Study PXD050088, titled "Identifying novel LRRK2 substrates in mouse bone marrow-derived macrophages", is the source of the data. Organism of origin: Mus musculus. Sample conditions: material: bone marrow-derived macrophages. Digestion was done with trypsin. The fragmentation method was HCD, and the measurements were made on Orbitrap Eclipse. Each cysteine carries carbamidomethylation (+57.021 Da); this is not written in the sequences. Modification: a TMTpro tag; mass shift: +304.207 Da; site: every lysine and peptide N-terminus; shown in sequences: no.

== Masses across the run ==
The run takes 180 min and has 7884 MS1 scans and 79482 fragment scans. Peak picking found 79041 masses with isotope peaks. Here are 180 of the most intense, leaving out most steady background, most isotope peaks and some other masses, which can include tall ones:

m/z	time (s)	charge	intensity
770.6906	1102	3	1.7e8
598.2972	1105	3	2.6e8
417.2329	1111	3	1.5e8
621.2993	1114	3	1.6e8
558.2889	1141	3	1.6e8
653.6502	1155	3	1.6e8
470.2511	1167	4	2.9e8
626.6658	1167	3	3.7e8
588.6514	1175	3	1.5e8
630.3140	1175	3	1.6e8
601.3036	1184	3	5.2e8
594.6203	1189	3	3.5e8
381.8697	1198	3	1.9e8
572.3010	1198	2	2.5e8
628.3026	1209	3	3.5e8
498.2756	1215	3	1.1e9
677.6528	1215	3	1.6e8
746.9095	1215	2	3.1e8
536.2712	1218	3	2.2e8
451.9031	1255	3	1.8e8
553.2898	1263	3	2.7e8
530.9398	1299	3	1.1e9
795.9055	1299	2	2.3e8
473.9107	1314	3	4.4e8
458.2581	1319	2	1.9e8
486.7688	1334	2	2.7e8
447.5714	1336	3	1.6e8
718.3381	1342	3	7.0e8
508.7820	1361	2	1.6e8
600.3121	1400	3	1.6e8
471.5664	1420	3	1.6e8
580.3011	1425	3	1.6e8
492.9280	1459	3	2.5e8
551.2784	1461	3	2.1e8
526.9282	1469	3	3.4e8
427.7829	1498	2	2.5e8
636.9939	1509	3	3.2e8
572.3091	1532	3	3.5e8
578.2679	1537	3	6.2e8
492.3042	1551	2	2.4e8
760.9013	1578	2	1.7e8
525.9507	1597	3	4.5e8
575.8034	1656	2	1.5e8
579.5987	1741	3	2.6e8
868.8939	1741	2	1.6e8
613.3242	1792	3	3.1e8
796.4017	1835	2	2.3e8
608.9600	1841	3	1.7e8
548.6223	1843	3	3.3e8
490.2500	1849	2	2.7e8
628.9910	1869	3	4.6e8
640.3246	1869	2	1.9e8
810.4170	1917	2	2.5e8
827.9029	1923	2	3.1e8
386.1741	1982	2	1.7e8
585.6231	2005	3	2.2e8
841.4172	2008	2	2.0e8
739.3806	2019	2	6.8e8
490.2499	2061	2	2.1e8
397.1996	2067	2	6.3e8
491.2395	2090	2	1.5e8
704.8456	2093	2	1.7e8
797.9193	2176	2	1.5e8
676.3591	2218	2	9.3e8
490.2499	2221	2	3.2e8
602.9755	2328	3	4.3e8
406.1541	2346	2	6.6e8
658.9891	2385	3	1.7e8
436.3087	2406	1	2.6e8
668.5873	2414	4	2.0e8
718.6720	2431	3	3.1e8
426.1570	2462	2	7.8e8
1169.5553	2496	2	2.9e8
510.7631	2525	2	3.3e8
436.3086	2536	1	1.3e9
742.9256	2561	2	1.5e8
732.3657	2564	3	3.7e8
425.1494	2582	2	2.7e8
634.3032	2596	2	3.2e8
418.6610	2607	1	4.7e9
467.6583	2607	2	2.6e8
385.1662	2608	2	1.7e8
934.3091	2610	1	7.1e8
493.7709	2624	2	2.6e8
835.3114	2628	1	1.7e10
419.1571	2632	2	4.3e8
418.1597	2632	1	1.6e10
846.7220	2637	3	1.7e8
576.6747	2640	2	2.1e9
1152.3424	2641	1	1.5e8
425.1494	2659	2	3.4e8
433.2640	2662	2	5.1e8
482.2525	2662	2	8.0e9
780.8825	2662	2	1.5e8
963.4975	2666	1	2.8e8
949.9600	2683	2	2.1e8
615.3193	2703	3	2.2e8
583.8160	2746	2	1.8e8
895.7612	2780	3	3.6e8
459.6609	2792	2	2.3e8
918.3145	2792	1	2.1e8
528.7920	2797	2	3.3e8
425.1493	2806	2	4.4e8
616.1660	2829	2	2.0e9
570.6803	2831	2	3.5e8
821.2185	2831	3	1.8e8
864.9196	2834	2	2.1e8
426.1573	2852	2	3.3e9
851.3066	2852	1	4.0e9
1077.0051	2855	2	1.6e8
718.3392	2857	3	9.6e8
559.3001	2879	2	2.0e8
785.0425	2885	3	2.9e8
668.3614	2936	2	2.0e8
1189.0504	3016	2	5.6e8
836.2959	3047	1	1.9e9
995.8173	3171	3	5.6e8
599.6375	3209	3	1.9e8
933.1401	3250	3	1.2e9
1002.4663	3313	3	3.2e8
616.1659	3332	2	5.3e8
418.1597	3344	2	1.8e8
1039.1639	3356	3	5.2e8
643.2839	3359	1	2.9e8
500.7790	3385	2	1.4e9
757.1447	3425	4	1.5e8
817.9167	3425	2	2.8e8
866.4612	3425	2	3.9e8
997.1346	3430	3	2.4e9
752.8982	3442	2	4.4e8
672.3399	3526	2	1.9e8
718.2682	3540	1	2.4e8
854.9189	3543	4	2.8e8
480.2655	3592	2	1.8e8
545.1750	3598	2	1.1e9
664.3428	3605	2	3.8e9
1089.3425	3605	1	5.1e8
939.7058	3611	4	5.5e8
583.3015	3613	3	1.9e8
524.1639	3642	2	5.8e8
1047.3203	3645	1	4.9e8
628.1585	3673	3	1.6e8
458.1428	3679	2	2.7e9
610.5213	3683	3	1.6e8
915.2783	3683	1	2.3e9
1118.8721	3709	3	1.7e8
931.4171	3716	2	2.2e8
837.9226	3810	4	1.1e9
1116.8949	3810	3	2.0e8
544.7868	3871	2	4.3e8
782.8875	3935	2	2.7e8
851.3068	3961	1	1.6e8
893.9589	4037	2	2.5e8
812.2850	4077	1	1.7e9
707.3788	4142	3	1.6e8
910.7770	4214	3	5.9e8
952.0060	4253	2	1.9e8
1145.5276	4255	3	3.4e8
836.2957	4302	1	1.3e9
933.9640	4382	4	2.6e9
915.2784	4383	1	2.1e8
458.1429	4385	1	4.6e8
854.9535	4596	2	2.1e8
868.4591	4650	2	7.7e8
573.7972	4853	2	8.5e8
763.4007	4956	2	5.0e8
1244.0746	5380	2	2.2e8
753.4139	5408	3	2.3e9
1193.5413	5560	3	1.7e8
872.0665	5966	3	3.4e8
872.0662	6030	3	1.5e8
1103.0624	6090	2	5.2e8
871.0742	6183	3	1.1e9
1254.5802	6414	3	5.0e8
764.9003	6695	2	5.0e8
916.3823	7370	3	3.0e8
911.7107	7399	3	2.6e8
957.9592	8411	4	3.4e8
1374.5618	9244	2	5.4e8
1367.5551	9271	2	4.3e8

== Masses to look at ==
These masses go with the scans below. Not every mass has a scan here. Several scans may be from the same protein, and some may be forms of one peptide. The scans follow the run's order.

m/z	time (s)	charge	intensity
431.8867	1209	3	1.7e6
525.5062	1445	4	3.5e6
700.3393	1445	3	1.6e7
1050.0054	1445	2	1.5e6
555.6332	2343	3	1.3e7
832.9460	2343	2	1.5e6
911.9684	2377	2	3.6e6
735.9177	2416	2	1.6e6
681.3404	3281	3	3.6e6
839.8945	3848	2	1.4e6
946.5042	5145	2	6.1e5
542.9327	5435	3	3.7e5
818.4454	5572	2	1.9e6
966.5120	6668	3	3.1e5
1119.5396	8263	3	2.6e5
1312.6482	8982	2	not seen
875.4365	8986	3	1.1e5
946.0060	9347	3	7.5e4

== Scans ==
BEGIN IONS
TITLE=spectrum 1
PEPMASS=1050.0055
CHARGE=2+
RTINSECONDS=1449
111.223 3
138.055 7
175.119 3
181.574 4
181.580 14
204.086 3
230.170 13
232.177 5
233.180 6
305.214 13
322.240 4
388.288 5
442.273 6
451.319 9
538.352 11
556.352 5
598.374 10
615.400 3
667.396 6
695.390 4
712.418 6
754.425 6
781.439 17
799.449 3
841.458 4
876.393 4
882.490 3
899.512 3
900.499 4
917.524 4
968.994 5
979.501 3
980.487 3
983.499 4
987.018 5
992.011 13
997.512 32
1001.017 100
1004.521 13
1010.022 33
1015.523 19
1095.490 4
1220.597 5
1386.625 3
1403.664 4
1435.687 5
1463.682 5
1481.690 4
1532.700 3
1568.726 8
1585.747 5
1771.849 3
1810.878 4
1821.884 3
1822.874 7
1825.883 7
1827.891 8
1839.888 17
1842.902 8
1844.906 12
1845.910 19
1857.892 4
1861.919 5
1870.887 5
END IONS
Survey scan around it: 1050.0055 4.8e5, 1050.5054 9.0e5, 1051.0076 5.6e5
Proposed peptide: HRNS(+79.97)TDYSSESK (high, 90%) or HRNST(+79.97)DYSSESK (very low, 10%)
From: Transducin-like enhancer protein 4 (Tle4, Q62441)
Fragment matches under the best match:
mz,ion
1001.017,precursor-H3PO4^2+
997.512,b6-H3PO4
781.439,b4-H3PO4
305.214,tag ion
1004.521,y6
538.352,y2
598.374,b2
451.319,y1
754.425,y4
667.396,y3
442.273,b1
712.418,b3
1463.682,b10-H3PO4
1220.597,y8
841.458,y5
1095.490,b6
1403.664,y10-H3PO4
695.390,b3-NH3
882.490,b5-H3PO4

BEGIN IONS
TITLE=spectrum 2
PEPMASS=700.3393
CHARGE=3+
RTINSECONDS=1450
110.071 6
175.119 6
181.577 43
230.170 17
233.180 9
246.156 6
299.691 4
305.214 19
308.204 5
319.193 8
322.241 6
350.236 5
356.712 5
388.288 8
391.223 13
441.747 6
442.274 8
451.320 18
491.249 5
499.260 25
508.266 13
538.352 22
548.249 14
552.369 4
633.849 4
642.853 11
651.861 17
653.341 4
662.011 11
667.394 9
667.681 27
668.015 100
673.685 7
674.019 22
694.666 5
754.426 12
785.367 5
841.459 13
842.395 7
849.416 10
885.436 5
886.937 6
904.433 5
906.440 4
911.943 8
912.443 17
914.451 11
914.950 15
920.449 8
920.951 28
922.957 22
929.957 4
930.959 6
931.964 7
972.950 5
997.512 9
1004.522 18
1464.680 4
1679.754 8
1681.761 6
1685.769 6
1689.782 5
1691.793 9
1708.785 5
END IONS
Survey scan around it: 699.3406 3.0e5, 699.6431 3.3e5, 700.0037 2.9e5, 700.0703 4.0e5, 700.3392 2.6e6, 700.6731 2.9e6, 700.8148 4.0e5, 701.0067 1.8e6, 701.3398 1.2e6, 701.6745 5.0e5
Same neutral mass as scan 1, in a different charge state and at about the same time. The peaks in common include scan 1's b1, y1, y2, y3, y4, y5 and y6.
Proposed peptide: HRNS(+79.97)TDYSSESK (high, 95%)
From: Transducin-like enhancer protein 4 (Tle4, Q62441)
Fragment matches:
mz,ion
667.681,precursor-H3PO4^3+
499.260,b6-H3PO4^2+
538.352,y2
305.214,tag ion
451.320,y1
1004.522,y6
548.249,b6^2+
391.223,b4-H3PO4^2+
841.459,y5
754.426,y4
997.512,b6-H3PO4
667.394,y3
442.274,b1
110.071,imm H
441.747,b5-H3PO4^2+
356.712,b3^2+
694.666,precursor-NH3^3+
299.691,b2^2+

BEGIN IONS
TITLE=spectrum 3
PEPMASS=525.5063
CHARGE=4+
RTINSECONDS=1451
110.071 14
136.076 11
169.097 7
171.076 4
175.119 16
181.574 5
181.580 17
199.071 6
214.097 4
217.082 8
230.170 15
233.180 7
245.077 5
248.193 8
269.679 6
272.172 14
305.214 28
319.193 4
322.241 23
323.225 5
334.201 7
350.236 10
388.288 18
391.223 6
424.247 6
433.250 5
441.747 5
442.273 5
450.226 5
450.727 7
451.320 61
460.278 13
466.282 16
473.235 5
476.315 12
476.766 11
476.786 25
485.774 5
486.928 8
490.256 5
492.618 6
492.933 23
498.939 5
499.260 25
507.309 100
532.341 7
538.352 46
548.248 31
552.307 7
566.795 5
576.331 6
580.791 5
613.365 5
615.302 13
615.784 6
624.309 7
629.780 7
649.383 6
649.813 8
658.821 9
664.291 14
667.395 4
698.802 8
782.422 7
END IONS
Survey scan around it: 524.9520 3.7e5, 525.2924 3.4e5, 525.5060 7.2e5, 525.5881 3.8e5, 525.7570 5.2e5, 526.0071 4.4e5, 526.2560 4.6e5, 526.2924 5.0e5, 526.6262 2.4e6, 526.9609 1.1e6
Same neutral mass as scan 2, at another charge and at about the same time. The peaks in common include scan 2's b1, b6^2+, y1, y2 and y3.
Proposed peptide: HRNS(+79.97)TDYSSESK (high, 90%) or HRNST(+79.97)DYSSESK (very low, 5%)
From: Transducin-like enhancer protein 4 (Tle4, Q62441)
Fragment matches under the best match:
mz,ion
451.320,y1
538.352,y2
548.248,b6^2+
305.214,tag ion
499.260,b6-H3PO4^2+
664.291,b8-H2O^2+
110.071,imm H
136.076,imm Y
334.201,y3^2+
629.780,b7^2+
624.309,b8-H3PO4^2+
391.223,b4-H3PO4^2+
269.679,y2^2+
649.383,y3-H2O
442.273,b1
580.791,b7-H3PO4^2+
441.747,b5-H3PO4^2+
667.395,y3

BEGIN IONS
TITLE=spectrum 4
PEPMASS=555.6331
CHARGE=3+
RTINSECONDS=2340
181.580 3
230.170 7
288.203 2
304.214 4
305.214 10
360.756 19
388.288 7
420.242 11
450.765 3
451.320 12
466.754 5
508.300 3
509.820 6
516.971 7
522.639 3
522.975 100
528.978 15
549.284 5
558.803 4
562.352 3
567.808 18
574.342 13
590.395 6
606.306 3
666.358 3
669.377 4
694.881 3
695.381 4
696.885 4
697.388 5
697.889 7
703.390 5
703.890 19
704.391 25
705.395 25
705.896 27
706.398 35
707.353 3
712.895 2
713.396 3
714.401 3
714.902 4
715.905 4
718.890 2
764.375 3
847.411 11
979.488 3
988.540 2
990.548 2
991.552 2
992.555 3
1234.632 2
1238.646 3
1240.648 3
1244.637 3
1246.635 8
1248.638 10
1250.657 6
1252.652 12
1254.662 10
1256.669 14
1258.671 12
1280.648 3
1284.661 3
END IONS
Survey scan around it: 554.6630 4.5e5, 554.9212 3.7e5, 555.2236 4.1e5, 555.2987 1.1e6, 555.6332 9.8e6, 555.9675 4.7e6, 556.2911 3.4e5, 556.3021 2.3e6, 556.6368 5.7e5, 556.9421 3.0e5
Proposed peptide: DEGTGT(+79.97)LRK (very high, 99%)
From: Talin-1 (Tln1, P26039)
Fragment matches:
mz,ion
522.975,precursor-H3PO4^3+
360.756,y3^2+
574.342,y8-H3PO4^2+
451.320,y1
847.411,b6-H3PO4
420.242,b1
305.214,tag ion
509.820,y7-H3PO4^2+
590.395,y2-NH3
549.284,b2
304.214,y2^2+
558.803,y7^2+
606.306,b3
707.353,b4
764.375,b5

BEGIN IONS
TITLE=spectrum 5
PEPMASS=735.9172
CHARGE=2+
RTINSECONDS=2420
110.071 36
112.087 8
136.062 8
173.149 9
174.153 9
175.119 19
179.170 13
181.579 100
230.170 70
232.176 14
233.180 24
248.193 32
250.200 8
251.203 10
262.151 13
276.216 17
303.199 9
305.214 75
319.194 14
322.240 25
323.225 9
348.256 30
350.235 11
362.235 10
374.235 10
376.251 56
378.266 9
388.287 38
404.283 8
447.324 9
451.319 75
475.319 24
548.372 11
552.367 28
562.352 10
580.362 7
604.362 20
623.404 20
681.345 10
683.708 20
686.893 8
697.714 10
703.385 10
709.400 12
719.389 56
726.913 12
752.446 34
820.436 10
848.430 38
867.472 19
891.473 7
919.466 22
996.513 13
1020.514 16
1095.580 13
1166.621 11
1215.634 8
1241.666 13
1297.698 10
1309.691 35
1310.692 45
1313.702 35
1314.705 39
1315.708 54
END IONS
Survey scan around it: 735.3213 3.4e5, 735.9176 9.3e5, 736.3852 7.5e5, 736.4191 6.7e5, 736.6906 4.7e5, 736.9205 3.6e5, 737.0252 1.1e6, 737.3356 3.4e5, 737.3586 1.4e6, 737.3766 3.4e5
Proposed peptide: AVEDEATK (very high, 99%)
From: Talin-1 (Tln1, P26039)
Fragment matches:
mz,ion
305.214,tag ion
451.319,y1
719.389,b4
376.251,b1
848.430,b5
752.446,y4
348.256,a1
552.367,y2
475.319,b2
919.466,b6
604.362,b3
623.404,y3
867.472,y5
1020.514,b7
1095.580,y7
996.513,y6
726.913,precursor-H2O^2+
820.436,a5
447.324,a2
891.473,a6

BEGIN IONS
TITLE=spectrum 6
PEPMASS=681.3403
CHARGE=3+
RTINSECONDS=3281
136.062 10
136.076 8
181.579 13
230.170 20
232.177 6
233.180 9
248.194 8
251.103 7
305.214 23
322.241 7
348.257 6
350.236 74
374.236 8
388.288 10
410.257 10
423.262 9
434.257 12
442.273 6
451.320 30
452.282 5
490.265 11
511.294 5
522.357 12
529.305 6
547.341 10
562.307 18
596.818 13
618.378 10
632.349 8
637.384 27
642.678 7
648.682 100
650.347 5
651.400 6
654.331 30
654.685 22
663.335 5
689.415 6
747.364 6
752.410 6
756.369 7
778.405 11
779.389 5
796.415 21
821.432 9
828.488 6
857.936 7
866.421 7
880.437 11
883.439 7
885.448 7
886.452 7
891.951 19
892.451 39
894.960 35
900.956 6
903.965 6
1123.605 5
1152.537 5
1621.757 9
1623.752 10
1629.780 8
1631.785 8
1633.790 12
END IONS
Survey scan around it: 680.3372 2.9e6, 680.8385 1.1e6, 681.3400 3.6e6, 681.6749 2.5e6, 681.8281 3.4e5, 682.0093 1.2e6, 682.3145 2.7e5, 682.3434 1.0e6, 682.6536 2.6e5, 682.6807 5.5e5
Proposed peptide: EIAARYDS(+79.97)DGEK (very high, 99%)
From: Transducin-like enhancer protein 4 (Tle4, Q62441)
Fragment matches:
mz,ion
648.682,precursor-H3PO4^3+
451.320,y1
654.331,b9-H3PO4^2+
637.384,y3
305.214,tag ion
562.307,b7^2+
596.818,b8-H3PO4^2+
434.257,b1
618.378,b3
547.341,b2
821.432,y5-H3PO4
423.262,b5^2+
136.076,imm Y
828.488,b5-NH3
752.410,y4
747.364,b11-H3PO4^2+
689.415,b4
1123.605,b7

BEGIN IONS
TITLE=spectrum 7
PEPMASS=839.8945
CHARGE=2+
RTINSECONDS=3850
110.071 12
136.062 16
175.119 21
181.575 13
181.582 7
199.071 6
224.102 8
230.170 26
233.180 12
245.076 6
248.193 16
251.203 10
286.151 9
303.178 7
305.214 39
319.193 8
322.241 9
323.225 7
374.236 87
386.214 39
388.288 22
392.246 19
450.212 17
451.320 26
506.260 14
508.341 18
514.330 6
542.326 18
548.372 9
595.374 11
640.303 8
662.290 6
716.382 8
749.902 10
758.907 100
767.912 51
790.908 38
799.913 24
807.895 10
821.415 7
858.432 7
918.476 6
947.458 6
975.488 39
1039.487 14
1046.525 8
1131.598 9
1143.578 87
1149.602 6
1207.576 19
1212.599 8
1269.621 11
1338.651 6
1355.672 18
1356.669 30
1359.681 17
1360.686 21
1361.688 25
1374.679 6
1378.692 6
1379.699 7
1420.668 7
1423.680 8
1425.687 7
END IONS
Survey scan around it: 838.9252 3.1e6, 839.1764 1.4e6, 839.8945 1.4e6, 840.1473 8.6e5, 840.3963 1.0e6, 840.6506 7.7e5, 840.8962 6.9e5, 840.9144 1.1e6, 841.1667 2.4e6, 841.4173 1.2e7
Proposed peptide: S(+79.97)PAPTYLDM(+15.99)QR (high, 85%) or something else (very low, 15%)
From: Zinc finger protein 217 (Zfp217, Q3U0X6)
Fragment matches:
mz,ion
1143.578,y10-CH4SO
305.214,tag ion
975.488,y8-CH4SO
386.214,y3-CH4SO
790.908,precursor-H3PO4^2+
175.119,y1
1207.576,y10
542.326,b3-H3PO4
450.212,y3
1039.487,y8
807.895,precursor-CH4SO^2+
286.151,y2-NH3
1131.598,b8-H3PO4
1046.525,y9-CH4SO
640.303,b3
303.178,y2

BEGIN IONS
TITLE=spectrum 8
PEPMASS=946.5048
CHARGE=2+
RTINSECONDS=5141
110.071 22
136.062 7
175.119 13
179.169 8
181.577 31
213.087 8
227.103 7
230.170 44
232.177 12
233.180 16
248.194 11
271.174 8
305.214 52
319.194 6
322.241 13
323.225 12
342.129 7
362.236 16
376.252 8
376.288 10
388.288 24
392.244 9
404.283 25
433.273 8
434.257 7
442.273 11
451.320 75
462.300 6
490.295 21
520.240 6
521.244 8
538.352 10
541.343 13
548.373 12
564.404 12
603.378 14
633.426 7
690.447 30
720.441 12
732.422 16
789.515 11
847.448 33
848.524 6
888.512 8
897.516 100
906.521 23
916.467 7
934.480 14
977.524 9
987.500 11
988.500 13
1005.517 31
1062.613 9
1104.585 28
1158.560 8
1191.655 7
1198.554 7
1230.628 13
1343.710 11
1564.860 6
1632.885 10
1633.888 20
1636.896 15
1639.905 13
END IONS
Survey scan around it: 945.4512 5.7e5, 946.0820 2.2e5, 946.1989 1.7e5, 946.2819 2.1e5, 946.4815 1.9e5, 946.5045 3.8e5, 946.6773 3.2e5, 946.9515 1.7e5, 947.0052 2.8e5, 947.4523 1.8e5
Proposed peptide: GQLEDSAVGS(+79.97)LK (very high, 99%)
From: Sorting nexin-16 (Snx16, Q8C080)
Fragment matches:
mz,ion
897.516,precursor-H3PO4^2+
451.320,y1
305.214,tag ion
847.448,b5
1005.517,b7
690.447,y4-H3PO4
1104.585,b8
490.295,b2
732.422,b4
362.236,b1
934.480,b6
603.378,b3
988.500,b7-H2O 13C
1230.628,b10-H3PO4
564.404,y2
1343.710,b11-H3PO4
987.500,b7-H2O
789.515,y5-H3PO4
977.524,a7
1062.613,y8-H3PO4
1191.655,y9-H3PO4
916.467,b6-H2O
633.426,y3-H3PO4
462.300,a2

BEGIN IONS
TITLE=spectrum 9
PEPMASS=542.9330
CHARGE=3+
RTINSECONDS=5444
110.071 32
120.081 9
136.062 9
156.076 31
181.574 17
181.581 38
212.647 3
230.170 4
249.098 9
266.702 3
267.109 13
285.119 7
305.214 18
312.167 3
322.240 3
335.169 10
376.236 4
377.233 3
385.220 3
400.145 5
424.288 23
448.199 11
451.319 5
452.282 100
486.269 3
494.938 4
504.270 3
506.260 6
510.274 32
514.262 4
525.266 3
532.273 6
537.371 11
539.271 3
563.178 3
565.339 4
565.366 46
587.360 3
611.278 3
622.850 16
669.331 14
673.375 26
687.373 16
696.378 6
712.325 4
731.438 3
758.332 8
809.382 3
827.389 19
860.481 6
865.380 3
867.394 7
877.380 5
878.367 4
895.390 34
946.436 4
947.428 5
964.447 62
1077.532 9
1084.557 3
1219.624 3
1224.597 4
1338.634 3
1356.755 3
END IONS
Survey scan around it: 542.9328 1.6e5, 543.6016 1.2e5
Proposed peptide: FLPS(+79.97)ELRDEH (very high, 99%)
From: Talin-1 (Tln1, P26039)
Fragment matches:
mz,ion
452.282,b1
964.447,y8-H3PO4
565.366,b2
110.071,imm H
510.274,precursor-H3PO4^3+
156.076,y1
424.288,a1
305.214,tag ion
687.373,b9-H3PO4^2+
622.850,b8-H3PO4^2+
669.331,y5
267.109,y2-H2O
537.371,a2
335.169,y5^2+
1077.532,y9-H3PO4
120.081,imm F
867.394,y7-H3PO4
285.119,y2
860.481,b5-H3PO4
400.145,y3
514.262,internal ELRD
565.339,b7-H3PO4^2+
385.220,internal LRD
731.438,b4-H3PO4
539.271,y9-H3PO4^2+

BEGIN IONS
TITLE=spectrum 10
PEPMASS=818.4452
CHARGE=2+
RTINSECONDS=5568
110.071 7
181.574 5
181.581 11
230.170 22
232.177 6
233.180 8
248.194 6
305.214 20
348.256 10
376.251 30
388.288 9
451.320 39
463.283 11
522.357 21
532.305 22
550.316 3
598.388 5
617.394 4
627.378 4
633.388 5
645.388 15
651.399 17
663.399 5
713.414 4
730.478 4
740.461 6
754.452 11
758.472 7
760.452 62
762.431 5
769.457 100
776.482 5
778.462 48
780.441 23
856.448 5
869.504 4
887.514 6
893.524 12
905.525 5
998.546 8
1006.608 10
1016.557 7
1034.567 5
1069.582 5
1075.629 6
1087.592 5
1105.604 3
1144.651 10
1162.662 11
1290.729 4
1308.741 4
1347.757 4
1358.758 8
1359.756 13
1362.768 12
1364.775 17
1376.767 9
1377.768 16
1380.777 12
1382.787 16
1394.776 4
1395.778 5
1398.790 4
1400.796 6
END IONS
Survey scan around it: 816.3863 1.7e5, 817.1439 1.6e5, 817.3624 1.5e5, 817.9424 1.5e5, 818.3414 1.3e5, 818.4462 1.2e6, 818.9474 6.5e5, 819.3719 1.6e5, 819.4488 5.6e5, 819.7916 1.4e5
Proposed peptide: ASS(+79.97)LIEEAK (very high, 99%)
From: Talin-1 (Tln1, P26039)
Fragment matches:
mz,ion
769.457,precursor-H3PO4^2+
451.320,y1
376.251,b1
780.441,y4
532.305,b3-H3PO4
522.357,y2
305.214,tag ion
651.399,y3
645.388,b4-H3PO4
893.524,y5
463.283,b2
1162.662,y8-H3PO4
348.256,a1
1006.608,y6
758.472,b5-H3PO4
1016.557,b7-H3PO4
887.514,b6-H3PO4
1075.629,y7-H3PO4
633.388,y3-H2O
762.431,y4-H2O
1087.592,b8-H3PO4
856.448,b5

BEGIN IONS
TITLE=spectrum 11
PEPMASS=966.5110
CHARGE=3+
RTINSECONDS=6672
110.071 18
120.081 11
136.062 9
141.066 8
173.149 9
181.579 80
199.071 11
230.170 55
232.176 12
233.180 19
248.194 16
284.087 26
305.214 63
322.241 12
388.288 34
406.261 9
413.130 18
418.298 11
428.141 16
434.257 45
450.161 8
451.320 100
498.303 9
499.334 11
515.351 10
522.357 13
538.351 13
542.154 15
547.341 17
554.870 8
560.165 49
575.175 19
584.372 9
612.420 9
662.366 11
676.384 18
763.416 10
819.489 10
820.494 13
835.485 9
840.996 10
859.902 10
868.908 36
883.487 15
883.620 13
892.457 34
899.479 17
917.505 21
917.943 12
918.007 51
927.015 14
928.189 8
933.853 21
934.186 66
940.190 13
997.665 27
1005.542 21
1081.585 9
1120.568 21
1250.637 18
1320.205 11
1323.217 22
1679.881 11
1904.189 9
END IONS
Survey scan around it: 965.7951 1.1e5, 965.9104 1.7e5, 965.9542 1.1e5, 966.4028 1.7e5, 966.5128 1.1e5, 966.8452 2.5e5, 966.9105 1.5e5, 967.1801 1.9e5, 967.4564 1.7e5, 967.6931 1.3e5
Proposed peptide: EIESEIDS(+79.97)EEELINKK (very high, 99%)
From: DNA replication licensing factor MCM6 (Mcm6, P97311)
Fragment matches:
mz,ion
451.320,y1
934.186,precursor-H3PO4^3+ 13C
305.214,tag ion
434.257,b1
892.457,b5
997.665,y3
1005.542,b6
933.853,precursor-H3PO4^3+
1120.568,b7
676.384,b3
547.341,b2
883.620,y2
499.334,y3^2+
763.416,b4
406.261,a1
612.420,y5^2+

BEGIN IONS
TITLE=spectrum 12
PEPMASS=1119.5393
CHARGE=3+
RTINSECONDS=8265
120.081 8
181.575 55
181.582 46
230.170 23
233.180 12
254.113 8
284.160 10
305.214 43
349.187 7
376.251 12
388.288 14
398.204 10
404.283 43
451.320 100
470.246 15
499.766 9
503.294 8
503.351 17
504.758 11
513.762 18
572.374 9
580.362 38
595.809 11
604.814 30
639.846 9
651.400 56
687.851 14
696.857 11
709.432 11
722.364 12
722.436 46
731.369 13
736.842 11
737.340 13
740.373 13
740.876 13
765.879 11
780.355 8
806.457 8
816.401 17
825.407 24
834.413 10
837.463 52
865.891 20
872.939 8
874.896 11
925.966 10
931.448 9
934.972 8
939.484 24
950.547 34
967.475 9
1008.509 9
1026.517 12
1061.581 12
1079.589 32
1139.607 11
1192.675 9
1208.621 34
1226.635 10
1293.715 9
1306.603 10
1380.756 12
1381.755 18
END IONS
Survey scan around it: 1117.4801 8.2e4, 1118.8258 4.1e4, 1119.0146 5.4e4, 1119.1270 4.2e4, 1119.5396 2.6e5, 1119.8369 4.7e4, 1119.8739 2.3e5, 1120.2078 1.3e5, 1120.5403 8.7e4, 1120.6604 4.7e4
Proposed peptide: VVS(+79.97)HDDSLS(+79.97)PSSSTLSTLELDAAEK (very low, 25%) or VVS(+79.97)HDDSLSPS(+79.97)SSTLSTLELDAAEK (very low, 25%) or VVS(+79.97)HDDSLSPSS(+79.97)STLSTLELDAAEK (very low, 15%) or VVS(+79.97)HDDSLSPSSS(+79.97)TLSTLELDAAEK (very low, 15%) or something else (very low, 20%)
From: Myocardin-related transcription factor B (Mrtfb, P59759)
Fragment matches under the best match:
mz,ion
451.320,y1
651.400,y3
837.463,y5
722.436,y4
404.283,b1
305.214,tag ion
580.362,y2
950.547,y6
1079.589,y7
939.484,b6-H3PO4
513.762,b7-H3PO4^2+
1381.755,y10 13C
503.351,b2
470.246,b6-H3PO4^2+
1380.756,y10
1061.581,y7-H2O
1026.517,b7-H3PO4
1139.607,b8-H3PO4
709.432,b4-H3PO4
1306.603,b9-H3PO4
1192.675,y8
572.374,b3-H3PO4
1293.715,y9

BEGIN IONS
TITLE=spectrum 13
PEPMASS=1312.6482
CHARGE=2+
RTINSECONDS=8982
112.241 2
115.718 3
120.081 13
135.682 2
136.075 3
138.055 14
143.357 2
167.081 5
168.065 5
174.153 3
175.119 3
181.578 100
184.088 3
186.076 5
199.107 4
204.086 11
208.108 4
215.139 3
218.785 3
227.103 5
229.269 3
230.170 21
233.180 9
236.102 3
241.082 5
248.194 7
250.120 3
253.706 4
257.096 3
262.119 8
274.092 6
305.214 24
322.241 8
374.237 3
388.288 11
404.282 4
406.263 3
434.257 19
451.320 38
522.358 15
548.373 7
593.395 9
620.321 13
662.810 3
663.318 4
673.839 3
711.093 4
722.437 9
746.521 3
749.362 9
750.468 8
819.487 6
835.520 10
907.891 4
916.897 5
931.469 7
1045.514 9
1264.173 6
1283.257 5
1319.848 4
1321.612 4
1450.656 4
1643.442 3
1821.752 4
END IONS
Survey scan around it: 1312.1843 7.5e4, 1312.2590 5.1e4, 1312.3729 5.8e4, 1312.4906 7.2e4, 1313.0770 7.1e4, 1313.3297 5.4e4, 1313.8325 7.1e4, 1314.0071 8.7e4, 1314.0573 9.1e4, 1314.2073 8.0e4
Proposed peptide: EADES(+79.97)LNFEEQILEAAK (very high, 99%)
From: Talin-1 (Tln1, P26039)
Fragment matches:
mz,ion
451.320,y1
305.214,tag ion
434.257,b1
522.358,y2
620.321,b3
120.081,imm F
835.520,y5
749.362,b4
722.437,y4
1045.514,b7-H3PO4
593.395,y3
931.469,b6-H3PO4
1321.612,b9-H3PO4
1450.656,b10-H3PO4
406.263,a1

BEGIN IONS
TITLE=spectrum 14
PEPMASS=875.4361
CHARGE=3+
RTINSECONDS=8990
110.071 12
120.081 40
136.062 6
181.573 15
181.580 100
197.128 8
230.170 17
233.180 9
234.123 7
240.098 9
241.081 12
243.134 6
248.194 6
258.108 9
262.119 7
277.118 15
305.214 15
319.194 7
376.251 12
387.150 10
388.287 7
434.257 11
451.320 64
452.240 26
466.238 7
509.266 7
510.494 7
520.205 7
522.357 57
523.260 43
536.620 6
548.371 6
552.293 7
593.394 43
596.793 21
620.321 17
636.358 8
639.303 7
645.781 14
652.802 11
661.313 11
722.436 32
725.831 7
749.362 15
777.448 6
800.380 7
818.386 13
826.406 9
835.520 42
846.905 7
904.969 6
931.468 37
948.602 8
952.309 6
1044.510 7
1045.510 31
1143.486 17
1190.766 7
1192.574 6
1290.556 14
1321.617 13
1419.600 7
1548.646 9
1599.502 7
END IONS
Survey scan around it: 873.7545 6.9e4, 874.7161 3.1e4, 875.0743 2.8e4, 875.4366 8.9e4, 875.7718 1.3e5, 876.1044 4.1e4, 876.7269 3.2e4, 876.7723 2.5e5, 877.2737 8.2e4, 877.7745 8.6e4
Same neutral mass as scan 13, at another charge and at about the same time. Recurring here: that scan's b1, b3, b4, y1, y2, y3, y4 and y5.
Proposed peptide: EADES(+79.97)LNFEEQILEAAK (very high, 99%)
From: Talin-1 (Tln1, P26039)
Fragment matches:
mz,ion
451.320,y1
522.357,y2
593.394,y3
835.520,y5
120.081,imm F
931.468,b6-H3PO4
722.436,y4
1045.510,b7-H3PO4
620.321,b3
1143.486,b7
277.118,internal FE
749.362,b4
305.214,tag ion
1290.556,b8
818.386,b5-H3PO4
1321.617,b9-H3PO4
434.257,b1
387.150,internal EEQ
240.098,internal EQ-H2O
258.108,internal EQ
1548.646,b10
948.602,y6
1419.600,b9
234.123,internal NF-CO
520.205,internal NFEE
262.119,internal NF
243.134,internal LE
1192.574,b8-H3PO4

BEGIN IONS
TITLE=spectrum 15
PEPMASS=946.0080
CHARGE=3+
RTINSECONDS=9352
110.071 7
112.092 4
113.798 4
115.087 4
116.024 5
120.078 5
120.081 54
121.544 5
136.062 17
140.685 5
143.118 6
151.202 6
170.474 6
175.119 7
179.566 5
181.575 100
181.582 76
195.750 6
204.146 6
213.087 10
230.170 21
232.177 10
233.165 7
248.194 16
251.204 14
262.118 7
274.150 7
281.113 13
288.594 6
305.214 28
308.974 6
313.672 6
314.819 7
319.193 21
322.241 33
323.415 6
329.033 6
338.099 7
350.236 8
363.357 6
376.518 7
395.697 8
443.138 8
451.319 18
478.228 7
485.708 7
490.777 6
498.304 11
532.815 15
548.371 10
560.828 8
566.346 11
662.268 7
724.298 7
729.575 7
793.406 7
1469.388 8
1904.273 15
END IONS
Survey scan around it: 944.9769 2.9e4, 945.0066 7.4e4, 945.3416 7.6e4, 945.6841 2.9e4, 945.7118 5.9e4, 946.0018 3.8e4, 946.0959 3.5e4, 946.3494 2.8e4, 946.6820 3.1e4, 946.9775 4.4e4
Proposed peptide: unassigned

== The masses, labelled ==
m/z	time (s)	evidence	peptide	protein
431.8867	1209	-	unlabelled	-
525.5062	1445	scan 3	HRNS(+79.97)TDYSSESK (site uncertain)	Tle4
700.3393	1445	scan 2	HRNS(+79.97)TDYSSESK	Tle4
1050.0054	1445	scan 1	HRNS(+79.97)TDYSSESK (site uncertain)	Tle4
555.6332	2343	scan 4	DEGTGT(+79.97)LRK	Tln1
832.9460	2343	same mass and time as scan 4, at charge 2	DEGTGT(+79.97)LRK	Tln1
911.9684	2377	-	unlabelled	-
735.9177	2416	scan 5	AVEDEATK	Tln1
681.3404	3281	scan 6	EIAARYDS(+79.97)DGEK	Tle4
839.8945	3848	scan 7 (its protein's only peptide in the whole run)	S(+79.97)PAPTYLDM(+15.99)QR	Zfp217 (rests on one peptide)
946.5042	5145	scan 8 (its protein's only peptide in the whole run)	GQLEDSAVGS(+79.97)LK	Snx16 (rests on one peptide)
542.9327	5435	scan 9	FLPS(+79.97)ELRDEH	Tln1
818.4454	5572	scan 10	ASS(+79.97)LIEEAK	Tln1
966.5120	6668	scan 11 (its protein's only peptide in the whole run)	EIESEIDS(+79.97)EEELINKK	Mcm6 (rests on one peptide)
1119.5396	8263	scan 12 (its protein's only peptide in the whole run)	VVS(+79.97)HDDSLS(+79.97)PSSSTLSTLELDAAEK (site uncertain)	Mrtfb (rests on one peptide)
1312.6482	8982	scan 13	EADES(+79.97)LNFEEQILEAAK	Tln1
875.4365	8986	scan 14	EADES(+79.97)LNFEEQILEAAK	Tln1
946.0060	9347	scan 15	unlabelled	-

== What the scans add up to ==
- Scans 1, 2, 3 and 6: 2 peptides of Transducin-like enhancer protein 4 (Tle4, Q62441). These scans cover residues 219-230 and 238-249 of its 773 residues.
- Scans 4, 5, 9, 10, 13 and 14: 5 peptides of Talin-1 (Tln1, P26039). These scans cover residues 139-147, 1162-1170, 2134-2141, 2334-2350 and 2532-2541 of its 2541 residues.